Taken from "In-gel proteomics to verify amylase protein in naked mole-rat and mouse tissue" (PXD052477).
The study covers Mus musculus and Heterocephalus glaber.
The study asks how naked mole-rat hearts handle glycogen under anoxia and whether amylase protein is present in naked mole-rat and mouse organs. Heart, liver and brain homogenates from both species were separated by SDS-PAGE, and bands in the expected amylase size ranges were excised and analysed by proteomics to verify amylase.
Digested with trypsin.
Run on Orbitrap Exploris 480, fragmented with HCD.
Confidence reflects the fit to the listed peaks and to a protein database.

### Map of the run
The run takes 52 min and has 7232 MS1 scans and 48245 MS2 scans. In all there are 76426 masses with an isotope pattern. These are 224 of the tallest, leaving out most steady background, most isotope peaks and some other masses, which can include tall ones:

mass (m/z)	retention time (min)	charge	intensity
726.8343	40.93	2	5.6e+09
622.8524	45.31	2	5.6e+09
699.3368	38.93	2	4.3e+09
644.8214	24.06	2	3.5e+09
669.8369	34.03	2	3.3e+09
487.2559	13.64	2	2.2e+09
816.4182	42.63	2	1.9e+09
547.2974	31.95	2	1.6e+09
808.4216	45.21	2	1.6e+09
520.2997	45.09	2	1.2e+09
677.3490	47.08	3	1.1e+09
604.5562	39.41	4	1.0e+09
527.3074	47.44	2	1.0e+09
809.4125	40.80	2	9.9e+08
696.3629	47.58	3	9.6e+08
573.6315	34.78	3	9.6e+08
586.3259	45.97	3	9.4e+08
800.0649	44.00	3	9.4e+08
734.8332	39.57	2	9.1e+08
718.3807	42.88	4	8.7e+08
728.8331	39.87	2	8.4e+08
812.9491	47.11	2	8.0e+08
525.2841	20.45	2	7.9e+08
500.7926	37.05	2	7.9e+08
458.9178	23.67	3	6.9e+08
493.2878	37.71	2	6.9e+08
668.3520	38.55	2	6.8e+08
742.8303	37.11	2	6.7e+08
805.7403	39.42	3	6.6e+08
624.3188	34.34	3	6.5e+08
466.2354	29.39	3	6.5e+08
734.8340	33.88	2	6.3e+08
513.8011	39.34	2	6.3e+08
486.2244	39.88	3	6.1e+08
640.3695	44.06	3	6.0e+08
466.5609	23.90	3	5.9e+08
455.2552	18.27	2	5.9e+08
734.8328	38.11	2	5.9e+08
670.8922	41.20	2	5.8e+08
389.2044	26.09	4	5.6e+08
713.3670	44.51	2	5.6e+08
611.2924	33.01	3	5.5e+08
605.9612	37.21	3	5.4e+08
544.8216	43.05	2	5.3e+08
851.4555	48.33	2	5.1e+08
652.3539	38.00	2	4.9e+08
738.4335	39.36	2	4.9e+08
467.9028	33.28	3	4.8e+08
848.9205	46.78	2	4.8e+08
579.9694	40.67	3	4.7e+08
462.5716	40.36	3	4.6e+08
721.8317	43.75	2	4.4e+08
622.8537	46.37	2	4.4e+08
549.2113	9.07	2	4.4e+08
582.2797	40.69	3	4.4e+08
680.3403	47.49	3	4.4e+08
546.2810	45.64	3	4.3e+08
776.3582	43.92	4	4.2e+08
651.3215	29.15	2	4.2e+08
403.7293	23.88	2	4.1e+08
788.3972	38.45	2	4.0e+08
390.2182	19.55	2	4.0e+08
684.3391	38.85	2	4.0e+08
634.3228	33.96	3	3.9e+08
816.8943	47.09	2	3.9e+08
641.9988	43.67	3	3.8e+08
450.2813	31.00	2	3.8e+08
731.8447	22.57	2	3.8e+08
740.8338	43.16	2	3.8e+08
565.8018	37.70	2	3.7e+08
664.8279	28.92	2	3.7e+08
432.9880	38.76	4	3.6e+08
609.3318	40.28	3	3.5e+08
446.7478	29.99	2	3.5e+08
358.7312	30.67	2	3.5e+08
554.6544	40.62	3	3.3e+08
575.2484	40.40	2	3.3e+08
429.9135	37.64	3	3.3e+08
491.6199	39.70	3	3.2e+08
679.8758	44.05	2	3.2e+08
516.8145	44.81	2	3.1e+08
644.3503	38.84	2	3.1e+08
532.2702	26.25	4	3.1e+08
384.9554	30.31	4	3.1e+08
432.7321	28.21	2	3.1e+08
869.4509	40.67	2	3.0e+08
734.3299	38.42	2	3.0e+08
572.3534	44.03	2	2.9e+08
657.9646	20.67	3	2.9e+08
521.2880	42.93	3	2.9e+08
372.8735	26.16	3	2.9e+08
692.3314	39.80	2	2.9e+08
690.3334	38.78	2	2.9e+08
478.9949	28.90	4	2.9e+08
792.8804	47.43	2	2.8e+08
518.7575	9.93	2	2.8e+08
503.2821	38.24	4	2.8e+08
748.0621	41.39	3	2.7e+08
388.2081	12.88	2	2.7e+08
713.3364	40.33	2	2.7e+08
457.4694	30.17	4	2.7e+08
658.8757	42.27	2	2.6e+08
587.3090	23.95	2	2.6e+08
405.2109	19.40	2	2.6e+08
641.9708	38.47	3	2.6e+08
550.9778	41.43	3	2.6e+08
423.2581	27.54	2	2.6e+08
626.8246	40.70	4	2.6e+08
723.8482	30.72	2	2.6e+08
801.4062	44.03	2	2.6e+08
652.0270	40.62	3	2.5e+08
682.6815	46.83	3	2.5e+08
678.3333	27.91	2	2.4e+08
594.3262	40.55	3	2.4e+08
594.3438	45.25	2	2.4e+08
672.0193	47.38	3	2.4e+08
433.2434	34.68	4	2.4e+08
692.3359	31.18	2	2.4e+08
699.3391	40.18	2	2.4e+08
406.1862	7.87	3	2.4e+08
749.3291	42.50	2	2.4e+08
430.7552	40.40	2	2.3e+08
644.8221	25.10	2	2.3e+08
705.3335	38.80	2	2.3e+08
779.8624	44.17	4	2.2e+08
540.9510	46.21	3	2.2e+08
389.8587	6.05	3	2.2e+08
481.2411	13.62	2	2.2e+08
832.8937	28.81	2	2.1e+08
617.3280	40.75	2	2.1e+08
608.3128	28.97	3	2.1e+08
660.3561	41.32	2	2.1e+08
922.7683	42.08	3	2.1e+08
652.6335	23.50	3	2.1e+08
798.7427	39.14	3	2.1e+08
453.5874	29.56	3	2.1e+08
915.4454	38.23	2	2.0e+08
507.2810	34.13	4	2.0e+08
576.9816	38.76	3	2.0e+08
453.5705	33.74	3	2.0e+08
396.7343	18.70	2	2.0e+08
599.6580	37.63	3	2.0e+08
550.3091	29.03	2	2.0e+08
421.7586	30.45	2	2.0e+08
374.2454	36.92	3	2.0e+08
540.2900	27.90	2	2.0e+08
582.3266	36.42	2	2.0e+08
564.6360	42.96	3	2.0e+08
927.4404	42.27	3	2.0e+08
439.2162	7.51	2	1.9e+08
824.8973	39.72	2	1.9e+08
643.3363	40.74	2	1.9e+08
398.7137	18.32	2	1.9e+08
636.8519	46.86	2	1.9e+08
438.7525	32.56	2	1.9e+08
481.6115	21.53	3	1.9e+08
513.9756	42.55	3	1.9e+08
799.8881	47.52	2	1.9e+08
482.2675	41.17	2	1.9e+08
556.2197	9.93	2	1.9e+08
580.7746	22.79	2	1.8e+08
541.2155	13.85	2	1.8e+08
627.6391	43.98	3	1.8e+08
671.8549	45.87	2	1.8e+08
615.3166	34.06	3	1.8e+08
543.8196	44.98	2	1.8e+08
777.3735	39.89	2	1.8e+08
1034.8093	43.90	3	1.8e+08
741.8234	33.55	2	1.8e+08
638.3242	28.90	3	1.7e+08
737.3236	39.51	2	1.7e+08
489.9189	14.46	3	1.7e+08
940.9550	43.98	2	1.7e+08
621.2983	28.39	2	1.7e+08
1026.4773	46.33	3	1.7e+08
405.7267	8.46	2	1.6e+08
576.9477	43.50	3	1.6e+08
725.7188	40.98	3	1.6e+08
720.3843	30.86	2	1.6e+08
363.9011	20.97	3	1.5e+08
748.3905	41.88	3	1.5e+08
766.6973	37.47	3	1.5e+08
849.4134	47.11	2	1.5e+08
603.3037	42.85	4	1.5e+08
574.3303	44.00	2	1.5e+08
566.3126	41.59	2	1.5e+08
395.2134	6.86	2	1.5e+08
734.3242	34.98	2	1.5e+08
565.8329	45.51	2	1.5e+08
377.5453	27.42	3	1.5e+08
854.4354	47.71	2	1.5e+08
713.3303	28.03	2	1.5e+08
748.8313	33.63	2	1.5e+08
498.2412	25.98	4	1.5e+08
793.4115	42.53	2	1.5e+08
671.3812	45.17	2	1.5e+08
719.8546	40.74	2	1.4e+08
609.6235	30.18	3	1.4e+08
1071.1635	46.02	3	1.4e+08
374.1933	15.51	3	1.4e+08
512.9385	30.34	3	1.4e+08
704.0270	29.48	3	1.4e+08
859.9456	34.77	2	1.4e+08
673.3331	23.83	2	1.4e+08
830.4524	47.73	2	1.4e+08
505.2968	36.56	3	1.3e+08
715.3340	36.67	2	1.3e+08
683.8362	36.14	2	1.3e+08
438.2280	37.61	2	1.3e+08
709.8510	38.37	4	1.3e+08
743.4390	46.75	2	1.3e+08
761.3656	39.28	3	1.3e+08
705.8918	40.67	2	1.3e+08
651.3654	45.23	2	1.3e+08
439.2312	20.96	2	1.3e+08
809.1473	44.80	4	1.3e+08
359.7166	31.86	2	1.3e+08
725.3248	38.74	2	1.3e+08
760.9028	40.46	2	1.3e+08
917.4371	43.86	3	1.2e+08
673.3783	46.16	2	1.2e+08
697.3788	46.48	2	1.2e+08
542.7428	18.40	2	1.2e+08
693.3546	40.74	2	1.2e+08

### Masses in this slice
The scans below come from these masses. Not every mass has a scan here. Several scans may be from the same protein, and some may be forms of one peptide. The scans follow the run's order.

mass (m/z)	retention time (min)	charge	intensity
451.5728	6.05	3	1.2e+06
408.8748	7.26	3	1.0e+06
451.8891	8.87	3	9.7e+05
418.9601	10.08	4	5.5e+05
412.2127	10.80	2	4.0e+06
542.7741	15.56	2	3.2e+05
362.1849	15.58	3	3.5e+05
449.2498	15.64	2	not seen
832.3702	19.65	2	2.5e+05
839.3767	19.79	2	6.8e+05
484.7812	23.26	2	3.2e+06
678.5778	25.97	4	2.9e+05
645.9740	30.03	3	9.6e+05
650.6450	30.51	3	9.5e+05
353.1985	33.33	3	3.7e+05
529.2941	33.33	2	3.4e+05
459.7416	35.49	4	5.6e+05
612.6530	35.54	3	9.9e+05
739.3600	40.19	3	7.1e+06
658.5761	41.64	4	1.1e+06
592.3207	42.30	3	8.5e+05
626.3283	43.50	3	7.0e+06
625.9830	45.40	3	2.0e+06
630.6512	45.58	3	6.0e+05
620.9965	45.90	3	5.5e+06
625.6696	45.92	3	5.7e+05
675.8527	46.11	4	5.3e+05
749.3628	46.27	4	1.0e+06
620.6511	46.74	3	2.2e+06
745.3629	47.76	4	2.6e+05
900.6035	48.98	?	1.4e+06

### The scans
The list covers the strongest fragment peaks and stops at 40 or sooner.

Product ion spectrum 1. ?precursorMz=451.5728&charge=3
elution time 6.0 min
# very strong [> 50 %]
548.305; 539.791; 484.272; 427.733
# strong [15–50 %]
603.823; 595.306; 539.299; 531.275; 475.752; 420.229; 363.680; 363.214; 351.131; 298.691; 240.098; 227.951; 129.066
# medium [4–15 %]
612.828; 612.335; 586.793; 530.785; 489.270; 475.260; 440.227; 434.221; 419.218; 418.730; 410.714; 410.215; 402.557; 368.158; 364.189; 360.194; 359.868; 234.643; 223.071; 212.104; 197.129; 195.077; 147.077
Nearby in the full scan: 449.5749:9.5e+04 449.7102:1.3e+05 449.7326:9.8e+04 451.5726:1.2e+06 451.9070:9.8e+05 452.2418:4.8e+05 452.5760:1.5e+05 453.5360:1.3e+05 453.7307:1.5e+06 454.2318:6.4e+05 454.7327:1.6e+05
Peak labels: {"b_2-H2O": 240.098, "y_4 2+": 298.691, "y_5 2+": 363.214, "b_3-H2O": 368.158, "y_6-H2O 2+": 418.730, "y_6-NH3 2+": 419.218, "y_6 2+": 427.733, "y_7 2+": 484.272, "y_8-H2O 2+": 539.299, "y_8-NH3 2+": 539.791, "y_8 2+": 548.305, "y_9-NH3 2+": 603.823, "y_9 2+": 612.335}
Shortlist:
- EQQIEEHRRK | very high

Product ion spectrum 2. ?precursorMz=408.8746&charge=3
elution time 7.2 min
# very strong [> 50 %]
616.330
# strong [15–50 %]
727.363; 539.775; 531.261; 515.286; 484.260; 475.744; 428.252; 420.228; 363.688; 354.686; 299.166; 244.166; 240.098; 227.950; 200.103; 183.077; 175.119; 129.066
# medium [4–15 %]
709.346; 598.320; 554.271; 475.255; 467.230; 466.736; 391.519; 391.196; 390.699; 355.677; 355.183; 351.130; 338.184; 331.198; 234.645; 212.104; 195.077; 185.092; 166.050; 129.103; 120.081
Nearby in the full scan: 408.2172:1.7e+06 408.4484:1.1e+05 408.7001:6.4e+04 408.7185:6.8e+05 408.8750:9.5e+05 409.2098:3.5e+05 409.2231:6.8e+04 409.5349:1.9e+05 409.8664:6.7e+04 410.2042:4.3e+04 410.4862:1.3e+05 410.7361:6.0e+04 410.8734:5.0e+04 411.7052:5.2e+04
Relative to scan 1, the neutral mass is about 128.09 Da lighter. Moved by the same mass, divided by the ion's charge: scan 1's y_4 2+ to 234.645 (y_3 2+ here), y_5 2+ to 299.166 (y_4 2+ here), y_6 2+ to 363.688 (y_5 2+ here), y_7 2+ to 420.228 (y_6 2+ here), y_8 2+ to 484.260 (y_7 2+ here).
Peak labels: {"y_1": 175.119, "y_3 2+": 234.645, "b_2-H2O": 240.098, "y_4 2+": 299.166, "y_5-H2O 2+": 354.686, "y_5 2+": 363.688, "y_6 2+": 420.228, "y_7-H2O 2+": 475.255, "y_7-NH3 2+": 475.744, "y_7 2+": 484.260, "y_8-NH3 2+": 539.775, "y_5-NH3": 709.346}
Shortlist:
- EQQIEEHRR | very high

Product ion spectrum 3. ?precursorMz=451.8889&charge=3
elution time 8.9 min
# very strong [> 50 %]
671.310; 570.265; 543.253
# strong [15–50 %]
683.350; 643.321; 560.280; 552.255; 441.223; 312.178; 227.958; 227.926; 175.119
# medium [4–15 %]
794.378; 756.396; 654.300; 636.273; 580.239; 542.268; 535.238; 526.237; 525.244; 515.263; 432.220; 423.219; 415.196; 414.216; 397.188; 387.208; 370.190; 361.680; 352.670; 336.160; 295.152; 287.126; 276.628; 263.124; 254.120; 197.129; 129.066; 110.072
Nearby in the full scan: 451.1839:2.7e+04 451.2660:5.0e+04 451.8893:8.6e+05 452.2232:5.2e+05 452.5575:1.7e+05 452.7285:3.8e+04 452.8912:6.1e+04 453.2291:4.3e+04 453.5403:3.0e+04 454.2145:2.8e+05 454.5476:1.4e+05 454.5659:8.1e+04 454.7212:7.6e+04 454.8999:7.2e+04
Peak labels: {"imm H": 110.072, "y_1": 175.119, "b_4-H2O 2+": 263.124, "y_4-H2O 2+": 276.628, "y_2-NH3": 295.152, "y_2": 312.178, "b_5 2+": 336.160, "b_3-H2O": 397.188, "b_3": 415.196, "y_3": 441.223, "b_4-H2O": 525.244, "y_8-NH3 2+": 526.237, "REQQ internal": 542.268, "b_4": 543.253, "y_4-H2O": 552.255, "y_4": 570.265, "a_5": 643.321, "b_5": 671.310, "y_5": 683.350, "y_6-NH3": 794.378}
Shortlist:
- EREQQIEEHR | very high

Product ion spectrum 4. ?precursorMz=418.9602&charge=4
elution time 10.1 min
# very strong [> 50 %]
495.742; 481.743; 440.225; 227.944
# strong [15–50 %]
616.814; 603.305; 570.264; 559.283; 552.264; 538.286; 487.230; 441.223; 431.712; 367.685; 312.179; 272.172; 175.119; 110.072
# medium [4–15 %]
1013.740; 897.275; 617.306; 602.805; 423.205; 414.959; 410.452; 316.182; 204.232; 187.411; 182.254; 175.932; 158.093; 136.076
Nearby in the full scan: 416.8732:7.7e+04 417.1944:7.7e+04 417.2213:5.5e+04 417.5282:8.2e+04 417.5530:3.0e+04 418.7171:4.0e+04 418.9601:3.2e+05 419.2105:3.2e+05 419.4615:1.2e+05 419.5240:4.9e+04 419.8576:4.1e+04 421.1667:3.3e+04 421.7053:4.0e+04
Relative to scan 3, the neutral mass is about 319.17 Da heavier. The peaks in common include that scan's y_1, y_2, y_3 and y_4. Moved by the same mass, divided by the ion's charge: that scan's b_5 2+ to 495.742 (b_7 2+ here).
Peak labels: {"imm H": 110.072, "imm Y": 136.076, "y_1-NH3": 158.093, "y_1": 175.119, "y_2": 312.179, "b_5 2+": 367.685, "y_3-H2O": 423.205, "b_6 2+": 431.712, "y_3": 441.223, "b_7-NH3 2+": 487.230, "b_7 2+": 495.742, "y_4": 570.264}
Shortlist:
- YREREQQIEEHR | very high

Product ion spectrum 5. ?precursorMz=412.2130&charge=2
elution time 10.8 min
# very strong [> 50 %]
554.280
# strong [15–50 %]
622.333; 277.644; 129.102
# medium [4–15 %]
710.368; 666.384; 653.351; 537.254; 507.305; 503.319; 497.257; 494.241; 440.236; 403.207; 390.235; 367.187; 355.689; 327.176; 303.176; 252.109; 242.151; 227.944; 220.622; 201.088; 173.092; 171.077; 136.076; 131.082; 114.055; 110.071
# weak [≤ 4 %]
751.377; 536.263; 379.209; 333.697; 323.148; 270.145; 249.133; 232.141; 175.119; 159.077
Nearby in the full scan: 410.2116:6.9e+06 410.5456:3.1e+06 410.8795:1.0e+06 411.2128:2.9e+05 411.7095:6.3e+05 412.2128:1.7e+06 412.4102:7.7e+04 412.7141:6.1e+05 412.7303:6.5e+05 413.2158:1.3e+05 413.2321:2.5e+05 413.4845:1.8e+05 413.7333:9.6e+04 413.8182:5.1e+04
Peak labels: {"imm H": 110.071, "b_1": 114.055, "b_2": 171.077, "y_1": 175.119, "y_4 2+": 220.622, "y_2": 232.141, "a_3": 242.151, "y_5 2+": 249.133, "GGH internal": 252.109, "b_3": 270.145, "y_6 2+": 277.644, "y_3": 303.176, "GGHA internal": 323.148, "y_7 2+": 327.176, "y_8 2+": 355.689, "precursor-H2O 2+": 403.207, "y_4": 440.236, "y_5": 497.257, "y_6-NH3": 537.254, "y_6": 554.280, "y_7": 653.351, "y_8": 710.368}
Shortlist:
- (ac)-AGVGGHAGR | very high

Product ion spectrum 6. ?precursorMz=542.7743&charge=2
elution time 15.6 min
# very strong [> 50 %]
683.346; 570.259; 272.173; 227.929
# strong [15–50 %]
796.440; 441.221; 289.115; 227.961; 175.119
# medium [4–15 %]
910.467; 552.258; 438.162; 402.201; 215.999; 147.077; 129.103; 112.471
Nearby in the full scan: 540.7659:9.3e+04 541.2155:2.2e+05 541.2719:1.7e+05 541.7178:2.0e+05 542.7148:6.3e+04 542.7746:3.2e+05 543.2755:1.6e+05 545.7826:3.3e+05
Peak labels: {"a_2": 147.077, "y_1": 175.119, "b_3": 289.115, "b_4": 402.201, "y_3": 441.221, "y_4-H2O": 552.258, "y_4": 570.259, "y_5": 683.346, "y_6": 796.440, "y_7": 910.467}
Shortlist:
- SSNLIEHER | very high

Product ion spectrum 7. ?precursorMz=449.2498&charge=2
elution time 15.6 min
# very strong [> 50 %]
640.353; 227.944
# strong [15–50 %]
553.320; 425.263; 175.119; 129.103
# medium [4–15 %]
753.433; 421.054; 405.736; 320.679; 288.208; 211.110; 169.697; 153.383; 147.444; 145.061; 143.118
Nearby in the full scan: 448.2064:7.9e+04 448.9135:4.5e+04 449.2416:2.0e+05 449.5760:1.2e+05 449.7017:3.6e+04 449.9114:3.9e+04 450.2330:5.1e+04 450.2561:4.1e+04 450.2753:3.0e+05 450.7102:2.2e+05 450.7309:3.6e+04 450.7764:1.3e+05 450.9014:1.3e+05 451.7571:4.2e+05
Peak labels: {"b_2": 145.061, "y_1": 175.119, "y_2": 288.208, "y_5 2+": 320.679, "y_7 2+": 405.736, "y_3": 425.263, "y_4": 553.320, "y_5": 640.353, "y_6": 753.433}
Shortlist:
- SGLSQHLR | very high

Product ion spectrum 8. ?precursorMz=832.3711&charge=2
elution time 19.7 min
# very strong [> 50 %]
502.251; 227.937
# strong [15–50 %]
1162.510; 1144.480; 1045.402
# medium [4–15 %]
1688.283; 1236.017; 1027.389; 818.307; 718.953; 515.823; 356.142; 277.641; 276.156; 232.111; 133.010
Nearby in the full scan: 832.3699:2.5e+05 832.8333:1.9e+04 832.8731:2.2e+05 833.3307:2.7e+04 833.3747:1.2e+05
Peak labels: {"a_2": 232.111, "y_2": 276.156, "PEE internal": 356.142, "y_4": 502.251, "b_6": 818.307, "b_9-H2O": 1045.402, "b_10-H2O": 1144.480}
Shortlist:
- C(cam)VEHYEGSTVPEEK | low

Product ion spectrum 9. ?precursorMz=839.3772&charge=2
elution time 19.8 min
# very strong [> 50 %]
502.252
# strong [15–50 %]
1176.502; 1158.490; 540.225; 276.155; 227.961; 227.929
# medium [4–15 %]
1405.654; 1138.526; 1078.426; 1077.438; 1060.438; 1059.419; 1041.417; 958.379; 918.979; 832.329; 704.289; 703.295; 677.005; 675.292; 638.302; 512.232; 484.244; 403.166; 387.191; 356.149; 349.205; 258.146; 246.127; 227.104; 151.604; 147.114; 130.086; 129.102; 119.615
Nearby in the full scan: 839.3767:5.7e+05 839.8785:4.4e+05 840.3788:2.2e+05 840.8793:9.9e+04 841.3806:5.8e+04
Peak labels: {"y_1-H2O": 129.102, "y_1-NH3": 130.086, "y_1": 147.114, "PE internal": 227.104, "y_2-H2O": 258.146, "y_2": 276.155, "PEE internal": 356.149, "y_3-H2O": 387.191, "b_3": 403.166, "y_4-H2O": 484.244, "y_4": 502.252, "a_4": 512.232, "b_4": 540.225, "y_11 2+": 638.302, "a_5": 675.292, "b_5": 703.295, "b_6": 832.329, "b_8-H2O": 958.379, "b_9-H2O": 1059.419, "b_9": 1077.438, "y_10": 1138.526, "b_10-H2O": 1158.490, "b_10": 1176.502}
Shortlist:
- C(cam)VE(me)HYEGSTVPEEK | high

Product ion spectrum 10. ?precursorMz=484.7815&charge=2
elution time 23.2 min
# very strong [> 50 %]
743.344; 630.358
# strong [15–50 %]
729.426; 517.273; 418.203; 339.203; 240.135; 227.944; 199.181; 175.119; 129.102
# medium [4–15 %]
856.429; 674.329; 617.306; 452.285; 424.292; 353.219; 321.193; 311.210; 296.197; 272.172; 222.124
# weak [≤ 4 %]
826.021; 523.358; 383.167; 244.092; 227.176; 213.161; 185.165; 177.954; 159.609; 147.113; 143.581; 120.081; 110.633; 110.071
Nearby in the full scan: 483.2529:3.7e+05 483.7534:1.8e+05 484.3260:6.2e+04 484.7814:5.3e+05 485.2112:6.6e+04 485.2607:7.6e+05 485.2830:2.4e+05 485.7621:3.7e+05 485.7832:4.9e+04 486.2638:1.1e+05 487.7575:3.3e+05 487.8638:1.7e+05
Peak labels: {"y_1": 175.119, "VL-CO internal": 185.165, "VL internal": 213.161, "b_2-H2O": 222.124, "b_2": 240.135, "NE internal": 244.092, "a_3": 311.210, "b_3-H2O": 321.193, "b_3": 339.203, "y_3": 418.203, "a_4": 424.292, "b_4": 452.285, "y_4": 517.273, "y_5": 630.358, "y_6": 729.426}
Shortlist:
- (pyro)-QKVLVNER | very high

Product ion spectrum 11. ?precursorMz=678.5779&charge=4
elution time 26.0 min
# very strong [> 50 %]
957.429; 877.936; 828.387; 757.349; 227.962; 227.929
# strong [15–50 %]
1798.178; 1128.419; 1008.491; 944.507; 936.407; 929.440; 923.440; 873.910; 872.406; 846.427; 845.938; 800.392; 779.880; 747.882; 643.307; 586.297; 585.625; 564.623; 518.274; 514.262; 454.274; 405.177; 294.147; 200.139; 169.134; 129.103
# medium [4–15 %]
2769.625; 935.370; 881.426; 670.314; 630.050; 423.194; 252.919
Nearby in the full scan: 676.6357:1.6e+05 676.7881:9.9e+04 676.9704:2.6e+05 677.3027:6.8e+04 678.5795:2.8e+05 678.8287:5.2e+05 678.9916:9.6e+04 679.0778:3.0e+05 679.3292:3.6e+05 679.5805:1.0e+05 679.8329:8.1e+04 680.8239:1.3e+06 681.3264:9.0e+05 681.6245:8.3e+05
Peak labels: {"y_1-H2O": 129.103, "y_2": 294.147, "y_3-H2O": 405.177, "y_3": 423.194, "b_4": 514.262, "y_16 3+": 585.625, "b_5": 643.307, "y_14-CH4SO 2+": 747.882, "b_6": 757.349, "y_14 2+": 779.880, "a_7": 800.392, "b_7": 828.387, "y_16-CH4SO 2+": 845.938, "y_16 2+": 877.936, "a_8": 929.440, "y_9-CH4SO": 944.507, "b_8": 957.429, "y_9": 1008.491}
Shortlist:
- LREDENAEPVGTTYQKTDAAVEM(ox)K | high

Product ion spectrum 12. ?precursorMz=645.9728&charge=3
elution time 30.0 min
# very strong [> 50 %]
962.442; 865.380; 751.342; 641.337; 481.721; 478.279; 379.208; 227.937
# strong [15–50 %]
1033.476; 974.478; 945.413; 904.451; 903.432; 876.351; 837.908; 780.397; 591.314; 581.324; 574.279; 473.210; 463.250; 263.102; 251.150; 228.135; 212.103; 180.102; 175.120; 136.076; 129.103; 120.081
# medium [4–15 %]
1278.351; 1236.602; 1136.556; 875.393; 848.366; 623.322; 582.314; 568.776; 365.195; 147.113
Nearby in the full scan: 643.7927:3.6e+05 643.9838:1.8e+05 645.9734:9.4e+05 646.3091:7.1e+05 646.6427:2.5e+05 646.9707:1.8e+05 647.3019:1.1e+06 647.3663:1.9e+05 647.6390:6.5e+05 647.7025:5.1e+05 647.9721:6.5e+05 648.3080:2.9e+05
Peak labels: {"imm F": 120.081, "y_1-H2O": 129.103, "imm Y": 136.076, "y_1": 147.113, "PN internal": 212.103, "QV internal": 228.135, "b_2": 251.150, "FD internal": 263.102, "HQV internal": 365.195, "b_3": 379.208, "y_5": 463.250, "y_9-NH3 2+": 473.210, "b_4": 478.279, "y_9 2+": 481.721, "y_6-NH3": 574.279, "y_6": 591.314, "b_5-H2O": 623.322, "b_5": 641.337, "y_7": 751.342, "y_8-NH3": 848.366, "y_8": 865.380, "b_7": 903.432, "y_9-NH3": 945.413, "y_9": 962.442, "b_8": 974.478, "y_10": 1033.476}
Shortlist:
- LHQVYFDAPNC(cam)QGGTTK | very high

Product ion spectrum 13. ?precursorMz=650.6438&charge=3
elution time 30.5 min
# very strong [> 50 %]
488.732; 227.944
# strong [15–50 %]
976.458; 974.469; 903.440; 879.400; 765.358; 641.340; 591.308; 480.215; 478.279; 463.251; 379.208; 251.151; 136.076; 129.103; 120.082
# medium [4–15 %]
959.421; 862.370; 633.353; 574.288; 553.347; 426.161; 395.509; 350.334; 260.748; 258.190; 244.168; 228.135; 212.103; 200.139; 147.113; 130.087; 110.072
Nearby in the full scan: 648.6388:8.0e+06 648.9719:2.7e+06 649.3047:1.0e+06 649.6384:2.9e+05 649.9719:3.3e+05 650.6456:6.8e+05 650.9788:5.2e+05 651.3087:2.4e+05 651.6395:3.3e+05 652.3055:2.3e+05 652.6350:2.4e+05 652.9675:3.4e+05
Relative to scan 12, the neutral mass is about 14.01 Da heavier. The peaks in common include scan 12's b_3, b_4, b_5, b_7, b_8, y_1, y_5 and y_6. Moved by the same mass, divided by the ion's charge: that scan's y_7 to 765.358, y_8 to 879.400, y_9 to 976.458, y_9 2+ to 488.732.
Peak labels: {"imm H": 110.072, "imm F": 120.082, "y_1-H2O": 129.103, "y_1-NH3": 130.087, "imm Y": 136.076, "y_1": 147.113, "QV-CO internal": 200.139, "PN internal": 212.103, "QV internal": 228.135, "b_2": 251.151, "b_3": 379.208, "y_5": 463.251, "b_4": 478.279, "y_9-NH3 2+": 480.215, "y_9 2+": 488.732, "y_6-NH3": 574.288, "y_6": 591.308, "b_5": 641.340, "y_7": 765.358, "y_8-NH3": 862.370, "y_8": 879.400, "b_7": 903.440, "y_9-NH3": 959.421, "b_8": 974.469, "y_9": 976.458}
Shortlist:
- LHQVYFDAPNC(pam)QGGTTK | high

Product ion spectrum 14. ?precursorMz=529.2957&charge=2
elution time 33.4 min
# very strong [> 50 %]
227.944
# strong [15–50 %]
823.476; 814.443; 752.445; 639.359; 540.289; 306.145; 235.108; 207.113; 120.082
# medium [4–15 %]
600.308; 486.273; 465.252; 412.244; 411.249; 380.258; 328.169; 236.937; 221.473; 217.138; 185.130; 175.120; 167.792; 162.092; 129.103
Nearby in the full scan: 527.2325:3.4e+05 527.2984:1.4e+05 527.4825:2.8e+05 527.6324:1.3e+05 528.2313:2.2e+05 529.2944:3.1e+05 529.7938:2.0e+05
Peak labels: {"imm F": 120.082, "y_1": 175.120, "AL internal": 185.130, "a_2": 207.113, "b_2": 235.108, "b_3": 306.145, "y_3": 411.249, "y_7 2+": 412.244, "y_4": 540.289, "y_5": 639.359, "y_6": 752.445, "y_7": 823.476}
Shortlist:
- SFALVEHVR | very high

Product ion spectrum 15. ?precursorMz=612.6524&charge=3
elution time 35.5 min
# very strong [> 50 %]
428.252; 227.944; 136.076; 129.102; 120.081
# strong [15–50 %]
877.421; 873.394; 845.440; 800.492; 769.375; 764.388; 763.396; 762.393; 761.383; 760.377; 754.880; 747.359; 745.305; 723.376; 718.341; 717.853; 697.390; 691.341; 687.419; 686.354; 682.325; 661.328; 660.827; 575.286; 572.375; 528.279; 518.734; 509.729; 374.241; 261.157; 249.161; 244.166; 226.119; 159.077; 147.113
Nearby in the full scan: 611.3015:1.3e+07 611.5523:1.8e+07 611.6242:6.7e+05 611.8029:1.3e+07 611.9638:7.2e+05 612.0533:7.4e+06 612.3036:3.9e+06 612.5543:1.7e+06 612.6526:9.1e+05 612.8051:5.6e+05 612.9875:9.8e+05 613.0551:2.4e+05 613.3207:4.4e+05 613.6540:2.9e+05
Peak labels: {"y_1-H2O": 129.102, "imm Y": 136.076, "y_1": 147.113, "a_2": 159.077, "y_2": 261.157, "y_3": 374.241, "b_9-H2O 2+": 509.729, "b_9 2+": 518.734, "y_5": 572.375, "b_12 2+": 682.325, "b_7": 745.305, "y_7": 800.492, "b_8": 873.394}
Shortlist:
- GEGKDEEKYIDVVINK | very high

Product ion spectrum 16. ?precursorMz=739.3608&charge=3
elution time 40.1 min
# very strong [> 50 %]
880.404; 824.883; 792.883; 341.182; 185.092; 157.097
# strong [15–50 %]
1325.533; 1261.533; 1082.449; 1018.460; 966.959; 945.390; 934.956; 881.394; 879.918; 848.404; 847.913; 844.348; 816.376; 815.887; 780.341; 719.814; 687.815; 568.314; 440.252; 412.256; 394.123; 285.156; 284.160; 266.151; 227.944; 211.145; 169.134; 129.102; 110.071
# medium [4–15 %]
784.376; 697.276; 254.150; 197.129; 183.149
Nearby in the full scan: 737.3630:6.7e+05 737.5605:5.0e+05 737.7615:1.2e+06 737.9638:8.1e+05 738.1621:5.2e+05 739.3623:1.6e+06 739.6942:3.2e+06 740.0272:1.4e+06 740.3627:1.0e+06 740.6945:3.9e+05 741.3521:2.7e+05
Peak labels: {"imm H": 110.071, "a_2": 157.097, "PV-CO internal": 169.134, "PI-CO internal": 183.149, "b_2": 185.092, "PV internal": 197.129, "PI internal": 211.145, "PVG internal": 254.150, "b_3-H2O": 266.151, "b_3": 284.160, "GVQ internal": 285.156, "b_4": 341.182, "a_5": 412.256, "b_5": 440.252, "b_6": 568.314, "y_12-CH4SO 2+": 687.815, "y_6": 697.276, "y_12 2+": 719.814, "y_7-CH4SO": 780.341, "y_14-CH4SO 2+": 792.883, "y_14-NH3 2+": 816.376, "y_14 2+": 824.883, "y_7": 844.348, "y_15-NH3 2+": 880.404, "y_8-CH4SO": 881.394, "y_17-CH4SO 2+": 934.956, "y_8": 945.390, "y_17 2+": 966.959, "y_9-CH4SO": 1018.460, "y_9": 1082.449, "y_11-CH4SO": 1261.533, "y_11": 1325.533}
Shortlist:
- SPVGVQPILNEHTFC(cam)AGM(ox)SR | very high

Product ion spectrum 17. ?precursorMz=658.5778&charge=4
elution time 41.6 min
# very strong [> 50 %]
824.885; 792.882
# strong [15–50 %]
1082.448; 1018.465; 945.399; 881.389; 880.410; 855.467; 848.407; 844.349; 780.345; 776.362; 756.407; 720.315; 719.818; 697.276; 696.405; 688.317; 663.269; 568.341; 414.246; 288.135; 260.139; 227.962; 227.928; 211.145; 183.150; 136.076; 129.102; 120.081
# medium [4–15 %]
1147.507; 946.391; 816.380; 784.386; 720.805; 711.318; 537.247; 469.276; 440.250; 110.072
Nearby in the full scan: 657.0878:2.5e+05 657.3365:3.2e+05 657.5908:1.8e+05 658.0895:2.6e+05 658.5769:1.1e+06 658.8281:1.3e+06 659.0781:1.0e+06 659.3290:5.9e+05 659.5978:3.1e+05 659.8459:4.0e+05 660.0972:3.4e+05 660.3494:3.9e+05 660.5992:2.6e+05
Against scan 16, this peptide measures about 415.22 Da heavier. The peaks in common include that scan's y_6, y_7, y_8, y_9, y_12 2+ and y_14 2+. Shifted by that mass: that scan's b_4 to 756.407 (b_7 here), b_5 to 855.467 (b_8 here).
Peak labels: {"imm H": 110.072, "imm F": 120.081, "PI-CO internal": 183.150, "PI internal": 211.145, "a_2": 260.139, "b_2": 288.135, "y_5": 537.247, "y_11 2+": 663.269, "y_6": 697.276, "y_12 2+": 719.818, "y_12 2+ isotope": 720.315, "b_7": 756.407, "y_13 2+": 776.362, "y_7-CH4SO": 780.345, "y_14-CH4SO 2+": 792.882, "y_14-NH3 2+": 816.380, "y_14 2+": 824.885, "y_7": 844.349, "b_8": 855.467, "y_15-NH3 2+": 880.410, "y_8": 945.399, "y_9": 1082.448}
Shortlist:
- TWKSPVGVQPILNEHTFC(cam)AGM(ox)SR | very high

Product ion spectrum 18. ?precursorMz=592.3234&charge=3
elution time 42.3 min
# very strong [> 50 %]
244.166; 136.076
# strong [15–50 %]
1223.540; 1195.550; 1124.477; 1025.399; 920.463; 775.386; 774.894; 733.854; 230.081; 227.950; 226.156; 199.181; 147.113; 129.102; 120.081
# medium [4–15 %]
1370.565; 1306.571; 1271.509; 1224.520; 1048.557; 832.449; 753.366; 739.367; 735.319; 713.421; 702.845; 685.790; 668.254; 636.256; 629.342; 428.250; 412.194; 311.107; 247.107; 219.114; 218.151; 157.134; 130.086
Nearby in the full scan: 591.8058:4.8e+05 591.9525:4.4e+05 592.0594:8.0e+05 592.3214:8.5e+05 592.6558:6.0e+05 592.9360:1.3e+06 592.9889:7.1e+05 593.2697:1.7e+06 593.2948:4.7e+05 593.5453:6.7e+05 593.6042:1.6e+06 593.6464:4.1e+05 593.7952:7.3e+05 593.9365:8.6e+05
Peak labels: {"imm F": 120.081, "y_1-H2O": 129.102, "y_1-NH3": 130.086, "y_1": 147.113, "a_2": 199.181, "y_2": 218.151, "b_5": 428.250, "y_5": 629.342, "y_15 2+": 774.894, "y_8": 920.463, "y_9": 1048.557}
Shortlist:
- IIGGSLDAKGSFPWQAK | high

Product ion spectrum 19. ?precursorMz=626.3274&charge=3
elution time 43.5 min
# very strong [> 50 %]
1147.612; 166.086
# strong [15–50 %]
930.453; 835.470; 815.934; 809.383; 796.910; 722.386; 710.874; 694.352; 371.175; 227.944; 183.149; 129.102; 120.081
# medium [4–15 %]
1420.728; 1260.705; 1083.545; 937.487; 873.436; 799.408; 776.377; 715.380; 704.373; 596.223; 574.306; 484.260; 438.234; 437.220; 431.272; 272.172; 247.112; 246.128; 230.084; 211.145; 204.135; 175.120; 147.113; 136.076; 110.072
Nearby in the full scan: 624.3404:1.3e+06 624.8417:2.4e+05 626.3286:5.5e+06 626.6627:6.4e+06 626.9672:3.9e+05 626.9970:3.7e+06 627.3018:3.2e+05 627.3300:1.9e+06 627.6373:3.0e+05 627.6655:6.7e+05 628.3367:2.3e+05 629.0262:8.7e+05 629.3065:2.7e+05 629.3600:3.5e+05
Peak labels: {"imm Y": 136.076, "y_1": 175.120, "b_2": 247.112, "PIC(cam) internal": 371.175, "PIC(cam)L internal": 484.260, "y_10 2+": 574.306, "y_6": 694.352, "y_12 2+": 710.874, "y_7": 809.383, "y_14 2+": 815.934, "y_8": 937.487, "y_10": 1147.612, "y_11": 1260.705, "y_12": 1420.728}
Shortlist:
- VM(ox)PIC(cam)LPLKDYAEVGR | very high

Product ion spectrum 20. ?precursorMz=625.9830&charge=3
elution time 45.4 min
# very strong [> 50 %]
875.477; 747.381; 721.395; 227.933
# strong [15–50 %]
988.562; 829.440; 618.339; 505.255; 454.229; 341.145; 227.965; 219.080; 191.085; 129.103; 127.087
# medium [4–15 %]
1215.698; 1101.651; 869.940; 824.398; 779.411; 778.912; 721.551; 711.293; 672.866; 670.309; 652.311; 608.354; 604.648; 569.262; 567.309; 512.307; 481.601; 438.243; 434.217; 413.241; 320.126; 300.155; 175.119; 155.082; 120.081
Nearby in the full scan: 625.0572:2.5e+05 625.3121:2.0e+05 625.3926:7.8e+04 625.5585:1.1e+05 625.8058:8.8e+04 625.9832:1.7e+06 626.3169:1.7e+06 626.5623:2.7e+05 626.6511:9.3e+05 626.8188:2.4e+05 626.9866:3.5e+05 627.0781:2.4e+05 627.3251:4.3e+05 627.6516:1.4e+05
Peak labels: {"b_2-CH4SO": 155.082, "y_1": 175.119, "a_2": 191.085, "b_2": 219.080, "b_3": 320.126, "PEN internal": 341.145, "EIAV internal": 413.241, "y_3": 434.217, "y_7 2+": 438.243, "PENI internal": 454.229, "y_4": 505.255, "precursor-CH4SO 3+": 604.648, "y_5": 618.339, "y_11 2+": 672.866, "b_7-CH4SO": 711.293, "y_12 2+": 721.395, "y_6": 747.381, "y_13 2+": 778.912, "y_13 2+ isotope": 779.411, "y_14 2+": 829.440, "y_7": 875.477, "y_8": 988.562, "y_9": 1101.651, "y_10": 1215.698}
Shortlist:
- M(ox)ATDPENIIKEIAVC(cam)R | very high

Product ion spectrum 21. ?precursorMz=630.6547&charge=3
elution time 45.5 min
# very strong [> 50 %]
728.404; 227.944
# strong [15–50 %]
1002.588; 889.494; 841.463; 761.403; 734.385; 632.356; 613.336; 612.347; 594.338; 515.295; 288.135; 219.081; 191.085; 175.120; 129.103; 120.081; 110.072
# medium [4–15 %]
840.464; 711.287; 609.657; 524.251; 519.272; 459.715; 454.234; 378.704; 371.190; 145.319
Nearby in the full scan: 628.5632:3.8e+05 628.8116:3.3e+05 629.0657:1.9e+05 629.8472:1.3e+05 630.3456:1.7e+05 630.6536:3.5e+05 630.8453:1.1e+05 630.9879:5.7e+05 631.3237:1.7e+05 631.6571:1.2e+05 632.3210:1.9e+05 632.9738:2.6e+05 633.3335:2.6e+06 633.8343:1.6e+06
Against scan 20, this peptide measures about 14.02 Da heavier. Recurring here: that scan's b_2 and y_1. Shifted by that mass: scan 20's y_4 to 519.272, y_5 to 632.356, y_6 to 761.403, y_7 to 889.494, y_8 to 1002.588.
Peak labels: {"y_1": 175.120, "a_2": 191.085, "b_2": 219.081, "PENI internal": 454.234, "y_4": 519.272, "y_5": 632.356, "y_12 2+": 728.404, "y_6": 761.403, "y_7": 889.494, "y_8": 1002.588}
Shortlist:
- M(ox)ATDPENIIKEIAVC(pam)R | moderate

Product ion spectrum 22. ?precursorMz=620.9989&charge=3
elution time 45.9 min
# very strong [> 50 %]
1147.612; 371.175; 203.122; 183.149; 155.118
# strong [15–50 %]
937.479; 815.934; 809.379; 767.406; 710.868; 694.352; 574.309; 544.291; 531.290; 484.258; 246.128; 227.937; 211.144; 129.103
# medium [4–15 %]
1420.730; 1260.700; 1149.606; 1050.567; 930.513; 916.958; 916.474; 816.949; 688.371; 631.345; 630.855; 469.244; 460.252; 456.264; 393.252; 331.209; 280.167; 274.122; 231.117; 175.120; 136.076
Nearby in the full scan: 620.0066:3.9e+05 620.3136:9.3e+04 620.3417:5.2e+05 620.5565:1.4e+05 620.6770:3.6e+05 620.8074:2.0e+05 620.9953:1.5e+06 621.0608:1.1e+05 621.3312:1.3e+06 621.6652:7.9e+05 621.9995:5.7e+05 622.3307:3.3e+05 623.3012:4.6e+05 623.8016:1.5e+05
Relative to scan 19, this peptide measures about 15.99 Da lighter. The peaks in common include scan 19's y_7, y_8, y_10, y_10 2+, y_11, y_12, y_12 2+ and y_14 2+.
Peak labels: {"imm Y": 136.076, "y_1": 175.120, "PI-CO internal": 183.149, "a_2": 203.122, "PI internal": 211.144, "b_2": 231.117, "IC(cam)-CO internal": 246.128, "IC(cam) internal": 274.122, "y_3": 331.209, "PIC(cam) internal": 371.175, "y_4": 460.252, "y_8 2+": 469.244, "PIC(cam)L internal": 484.258, "y_5": 531.290, "y_14 3+": 544.291, "y_10 2+": 574.309, "y_11 2+": 630.855, "PLKDYA internal": 688.371, "y_6": 694.352, "y_12 2+": 710.868, "y_13 2+": 767.406, "y_7": 809.379, "y_14 2+": 815.934, "y_8": 937.479, "y_9": 1050.567, "y_10": 1147.612, "b_10-H2O": 1149.606, "y_11": 1260.700, "y_12": 1420.730}
Shortlist:
- VMPIC(cam)LPLKDYAEVGR | very high

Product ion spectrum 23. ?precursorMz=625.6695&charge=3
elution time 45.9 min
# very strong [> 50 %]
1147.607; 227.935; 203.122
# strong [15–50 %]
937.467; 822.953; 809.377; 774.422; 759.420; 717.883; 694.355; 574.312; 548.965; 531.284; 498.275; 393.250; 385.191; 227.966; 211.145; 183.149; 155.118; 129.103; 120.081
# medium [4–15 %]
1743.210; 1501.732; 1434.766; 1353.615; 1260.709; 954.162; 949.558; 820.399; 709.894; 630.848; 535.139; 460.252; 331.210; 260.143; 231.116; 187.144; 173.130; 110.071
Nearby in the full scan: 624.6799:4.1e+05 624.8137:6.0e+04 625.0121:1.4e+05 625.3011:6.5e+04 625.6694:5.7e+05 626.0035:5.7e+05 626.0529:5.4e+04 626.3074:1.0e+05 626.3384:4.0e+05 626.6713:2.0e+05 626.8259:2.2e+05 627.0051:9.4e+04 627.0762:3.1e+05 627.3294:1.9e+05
Against scan 22, this peptide measures about 14.01 Da heavier. Recurring here: scan 22's y_5, y_6, y_7, y_8, y_10, y_10 2+, y_11 and y_11 2+. Moved by the same mass, divided by the ion's charge: that scan's y_12 to 1434.766, y_12 2+ to 717.883, y_13 2+ to 774.422, y_14 2+ to 822.953, y_14 3+ to 548.965.
Peak labels: {"PI-CO internal": 183.149, "a_2": 203.122, "PI internal": 211.145, "b_2": 231.116, "y_3": 331.210, "PIC(pam) internal": 385.191, "y_4": 460.252, "PIC(pam)L internal": 498.275, "y_5": 531.284, "y_14 3+": 548.965, "y_10 2+": 574.312, "y_11 2+": 630.848, "y_6": 694.355, "y_12 2+": 717.883, "y_13 2+": 774.422, "y_7": 809.377, "y_14 2+": 822.953, "y_8": 937.467, "y_10": 1147.607, "y_11": 1260.709, "y_12": 1434.766}
Shortlist:
- VMPIC(pam)LPLKDYAEVGR | high

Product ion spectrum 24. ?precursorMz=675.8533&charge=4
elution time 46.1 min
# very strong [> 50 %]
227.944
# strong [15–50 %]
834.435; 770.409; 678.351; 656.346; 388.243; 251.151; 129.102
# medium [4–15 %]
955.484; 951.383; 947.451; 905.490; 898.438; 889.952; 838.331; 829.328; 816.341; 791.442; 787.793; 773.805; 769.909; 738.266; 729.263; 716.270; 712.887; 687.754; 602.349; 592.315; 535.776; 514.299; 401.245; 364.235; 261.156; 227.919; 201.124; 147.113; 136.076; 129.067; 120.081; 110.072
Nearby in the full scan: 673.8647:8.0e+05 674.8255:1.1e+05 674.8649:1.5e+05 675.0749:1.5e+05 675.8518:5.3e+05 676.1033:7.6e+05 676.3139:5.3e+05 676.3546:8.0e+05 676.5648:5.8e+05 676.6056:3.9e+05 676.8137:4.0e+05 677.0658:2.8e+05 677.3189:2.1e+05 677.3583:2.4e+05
Peak labels: {"imm H": 110.072, "imm F": 120.081, "imm Y": 136.076, "b_2": 251.151, "b_3": 364.235, "y_3": 388.243, "y_9 2+": 535.776, "y_10 2+": 592.315, "y_11 2+": 656.346, "b_6": 678.351, "y_12 2+": 712.887, "y_13 2+": 769.909, "y_13 2+ isotope": 770.409, "b_7": 791.442, "y_14 2+": 834.435, "y_15-NH3 2+": 889.952, "b_8": 905.490, "y_16 2+": 955.484}
Shortlist:
- LHIAQDINQENLQLFLGSYN(deam)GRR | high

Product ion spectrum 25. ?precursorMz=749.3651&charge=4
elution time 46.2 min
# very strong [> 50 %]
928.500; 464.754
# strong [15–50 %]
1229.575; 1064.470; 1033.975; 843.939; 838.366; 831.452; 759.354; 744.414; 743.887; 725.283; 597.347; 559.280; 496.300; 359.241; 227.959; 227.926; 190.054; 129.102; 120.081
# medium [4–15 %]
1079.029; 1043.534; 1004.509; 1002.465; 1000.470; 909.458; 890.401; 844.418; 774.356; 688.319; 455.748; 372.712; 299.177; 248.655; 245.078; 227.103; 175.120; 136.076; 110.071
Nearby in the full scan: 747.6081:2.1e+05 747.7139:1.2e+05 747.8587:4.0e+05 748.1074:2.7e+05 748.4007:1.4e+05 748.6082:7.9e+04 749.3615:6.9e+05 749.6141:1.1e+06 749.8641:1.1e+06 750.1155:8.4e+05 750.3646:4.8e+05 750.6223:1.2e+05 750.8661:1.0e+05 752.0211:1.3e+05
Peak labels: {"imm H": 110.071, "imm F": 120.081, "imm Y": 136.076, "y_1": 175.120, "b_1": 190.054, "PE internal": 227.103, "DE internal": 245.078, "y_4 2+": 248.655, "y_5 2+": 299.177, "y_3": 359.241, "y_6 2+": 372.712, "y_8-H2O 2+": 455.748, "y_8 2+": 464.754, "y_4": 496.300, "y_5": 597.347, "b_5": 725.283, "y_13 2+": 743.887, "y_6": 744.414, "y_7": 831.452, "b_6": 838.366, "y_15 2+": 843.939, "y_16 2+": 909.458, "y_8": 928.500, "b_8-CH4SO": 1000.470, "b_17 2+": 1033.975, "y_9": 1043.534, "b_8": 1064.470, "y_19 2+": 1079.029}
Shortlist:
- (ac)-M(ox)DEKYLPELMAEKDSLDPSFTHALR | very high

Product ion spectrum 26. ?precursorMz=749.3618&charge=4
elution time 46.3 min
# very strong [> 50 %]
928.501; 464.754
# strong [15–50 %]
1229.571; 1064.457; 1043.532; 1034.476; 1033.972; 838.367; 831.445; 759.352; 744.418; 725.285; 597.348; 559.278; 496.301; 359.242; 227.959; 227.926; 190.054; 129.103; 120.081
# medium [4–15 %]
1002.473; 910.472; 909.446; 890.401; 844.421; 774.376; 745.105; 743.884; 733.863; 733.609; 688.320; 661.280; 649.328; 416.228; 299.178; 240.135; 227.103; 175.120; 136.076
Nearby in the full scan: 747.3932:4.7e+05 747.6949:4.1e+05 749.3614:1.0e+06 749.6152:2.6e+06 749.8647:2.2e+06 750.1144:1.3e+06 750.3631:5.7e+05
The same precursor as scan 25 and at about the same time. Recurring here: that scan's y_5 2+, y_6, y_7, y_8, y_8 2+, y_9, y_13 2+ and y_16 2+.
Peak labels: {"imm F": 120.081, "imm Y": 136.076, "y_1": 175.120, "b_1": 190.054, "PE internal": 227.103, "y_5 2+": 299.178, "y_3": 359.242, "y_7 2+": 416.228, "y_8 2+": 464.754, "y_4": 496.301, "y_5": 597.348, "b_5-CH4SO": 661.280, "b_5": 725.285, "y_13 2+": 743.884, "y_6": 744.418, "precursor-NH3 4+": 745.105, "y_7": 831.445, "b_6": 838.367, "y_16 2+": 909.446, "y_8": 928.501, "b_17 2+": 1033.972, "b_17 2+ isotope": 1034.476, "y_9": 1043.532, "b_8": 1064.457}
Shortlist:
- (ac)-M(ox)DEKYLPELMAEKDSLDPSFTHALR | very high

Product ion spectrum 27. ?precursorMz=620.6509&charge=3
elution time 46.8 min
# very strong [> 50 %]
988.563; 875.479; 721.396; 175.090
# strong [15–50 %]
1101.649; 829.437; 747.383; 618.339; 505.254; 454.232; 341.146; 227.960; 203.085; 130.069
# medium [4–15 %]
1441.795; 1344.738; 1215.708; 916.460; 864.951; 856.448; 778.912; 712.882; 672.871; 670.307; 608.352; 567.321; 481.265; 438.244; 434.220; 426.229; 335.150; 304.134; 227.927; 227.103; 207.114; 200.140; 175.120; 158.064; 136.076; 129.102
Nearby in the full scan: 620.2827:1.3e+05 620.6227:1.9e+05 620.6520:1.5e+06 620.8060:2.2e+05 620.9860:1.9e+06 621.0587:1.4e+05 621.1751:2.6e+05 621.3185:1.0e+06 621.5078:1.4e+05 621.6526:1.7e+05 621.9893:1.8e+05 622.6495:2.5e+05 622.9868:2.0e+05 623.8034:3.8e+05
Compared with scan 20, the neutral mass is about 16.00 Da lighter. Shared peaks include that scan's y_7 2+, y_8, y_9, y_10, y_11 2+, y_12 2+, y_13 2+ and y_14 2+. Moved by the same mass: scan 20's b_2 to 203.085, b_3 to 304.134.
Peak labels: {"a_2": 175.090, "y_1": 175.120, "b_2": 203.085, "PE internal": 227.103, "b_3": 304.134, "y_2": 335.150, "PEN internal": 341.146, "y_3": 434.220, "y_7 2+": 438.244, "PENI internal": 454.232, "y_4": 505.254, "y_10 2+": 608.352, "y_5": 618.339, "y_11 2+": 672.871, "y_12-NH3 2+": 712.882, "y_12 2+": 721.396, "y_6": 747.383, "y_13 2+": 778.912, "y_14 2+": 829.437, "y_15-NH3 2+": 856.448, "y_15 2+": 864.951, "y_7": 875.479, "y_8": 988.563, "y_9": 1101.649, "y_10": 1215.708, "y_11": 1344.738, "y_12": 1441.795}
Shortlist:
- MATDPENIIKEIAVC(cam)R | very high

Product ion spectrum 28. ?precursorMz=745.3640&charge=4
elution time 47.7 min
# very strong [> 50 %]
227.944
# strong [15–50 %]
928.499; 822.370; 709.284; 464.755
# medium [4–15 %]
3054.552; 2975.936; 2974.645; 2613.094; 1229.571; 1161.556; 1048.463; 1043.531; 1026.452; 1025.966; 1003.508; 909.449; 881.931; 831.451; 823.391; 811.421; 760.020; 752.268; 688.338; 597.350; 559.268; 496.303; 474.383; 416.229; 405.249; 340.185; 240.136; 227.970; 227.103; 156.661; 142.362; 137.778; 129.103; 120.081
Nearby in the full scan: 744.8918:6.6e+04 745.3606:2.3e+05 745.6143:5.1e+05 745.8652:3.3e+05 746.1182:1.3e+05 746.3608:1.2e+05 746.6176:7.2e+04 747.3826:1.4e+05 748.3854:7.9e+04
Compared with scan 26, the neutral mass is about 15.99 Da lighter. Shared peaks include scan 26's y_4, y_5, y_7, y_7 2+, y_8, y_8 2+, y_9 and y_16 2+. Shifted by that mass, divided by the ion's charge: that scan's b_5 to 709.284, b_6 to 822.370, b_8 to 1048.463, b_17 2+ to 1025.966.
Peak labels: {"imm F": 120.081, "PE internal": 227.103, "KYL internal": 405.249, "y_7 2+": 416.229, "y_8 2+": 464.755, "y_4": 496.303, "y_5": 597.350, "b_5": 709.284, "b_6": 822.370, "y_7": 831.451, "y_16 2+": 909.449, "y_8": 928.499, "b_17 2+": 1025.966, "y_9": 1043.531, "b_8": 1048.463, "b_9": 1161.556}
Shortlist:
- (ac)-MDEKYLPELMAEKDSLDPSFTHALR | high

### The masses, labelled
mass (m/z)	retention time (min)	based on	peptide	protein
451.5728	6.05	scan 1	EQQIEEHRRK	Dbn1
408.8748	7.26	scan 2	EQQIEEHRR	Dbn1
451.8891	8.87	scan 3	EREQQIEEHR	Dbn1
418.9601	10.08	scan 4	YREREQQIEEHR	Dbn1
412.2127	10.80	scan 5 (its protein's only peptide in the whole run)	(ac)-AGVGGHAGR	UBR7 (rests on one peptide)
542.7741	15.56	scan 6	SSNLIEHER	Zfp92
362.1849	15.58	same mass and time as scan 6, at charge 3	SSNLIEHER	Zfp92
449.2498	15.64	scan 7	SGLSQHLR	Zfp92
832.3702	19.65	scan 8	C(cam)VEHYEGSTVPEEK (uncertain)	Haptoglobin (A0A0A7HRP8), if the peptide is right
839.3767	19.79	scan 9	C(cam)VE(me)HYEGSTVPEEK	Haptoglobin (A0A0A7HRP8)
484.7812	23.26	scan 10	(pyro)-QKVLVNER	Haptoglobin (A0A0A7HRP8)
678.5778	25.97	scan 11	LREDENAEPVGTTYQKTDAAVEM(ox)K	Dbn1
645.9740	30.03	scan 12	LHQVYFDAPNC(cam)QGGTTK	Syp
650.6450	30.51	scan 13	LHQVYFDAPNC(pam)QGGTTK	Syp
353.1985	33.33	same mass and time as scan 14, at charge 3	SFALVEHVR	Zfp92
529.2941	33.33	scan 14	SFALVEHVR	Zfp92
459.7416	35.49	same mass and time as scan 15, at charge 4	GEGKDEEKYIDVVINK	KHDRBS3
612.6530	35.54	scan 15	GEGKDEEKYIDVVINK	KHDRBS3
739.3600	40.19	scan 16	SPVGVQPILNEHTFC(cam)AGM(ox)SR	Haptoglobin (A0A0A7HRP8)
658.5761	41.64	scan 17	TWKSPVGVQPILNEHTFC(cam)AGM(ox)SR	Haptoglobin (A0A0A7HRP8)
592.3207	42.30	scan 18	IIGGSLDAKGSFPWQAK	Haptoglobin (A0A0A7HRP8)
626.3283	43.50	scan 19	VM(ox)PIC(cam)LPLKDYAEVGR	Haptoglobin (A0A0A7HRP8)
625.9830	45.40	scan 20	M(ox)ATDPENIIKEIAVC(cam)R	Syp
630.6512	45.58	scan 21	M(ox)ATDPENIIKEIAVC(pam)R (uncertain)	Syp, if the peptide is right
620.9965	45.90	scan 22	VMPIC(cam)LPLKDYAEVGR	Haptoglobin (A0A0A7HRP8)
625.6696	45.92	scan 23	VMPIC(pam)LPLKDYAEVGR	Haptoglobin (A0A0A7HRP8)
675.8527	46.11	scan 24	LHIAQDINQENLQLFLGSYN(deam)GRR	Ndrg3
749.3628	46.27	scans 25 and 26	(ac)-M(ox)DEKYLPELMAEKDSLDPSFTHALR	KHDRBS3
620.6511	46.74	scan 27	MATDPENIIKEIAVC(cam)R	Syp
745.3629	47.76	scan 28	(ac)-MDEKYLPELMAEKDSLDPSFTHALR	KHDRBS3
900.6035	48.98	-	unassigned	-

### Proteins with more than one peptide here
- Scans 1, 2, 3, 4 and 11: 5 peptides of Drebrin (Dbn1, Q9QXS6, Mus musculus). These scans cover residues 150-173 and 225-238 of its 706 residues.
- Scans 6, 7 and 14: 3 peptides of Zinc finger protein 92 homolog isoform X1 (Zfp92, A0AAX6QJH5, Heterocephalus glaber). These scans cover residues 226-234, 254-262 and 311-318 of its 459 residues.
- Scans 9, 10, 16, 17, 18, 19, 22 and 23: 6 peptides of Haptoglobin (Hp, A0A0A7HRP8, Heterocephalus glaber). These scans cover residues 103-119, 195-218 and 250-286 of its 347 residues. Scan 8 may belong here too.
- Scans 12, 13, 20 and 27: 2 peptides of Synaptophysin (Syp, A0AAX6QFE0, Heterocephalus glaber). These scans cover residues 71-87 and 163-178 of its 305 residues. Scan 21 may belong here too.
- Scans 15, 25, 26 and 28: 2 peptides of KH domain-containing, RNA-binding, signal transduction-associated protein 3 (KHDRBS3, A0A0P6JWM4, Heterocephalus glaber). These scans cover residues 1-25 and 37-52 of its 346 residues.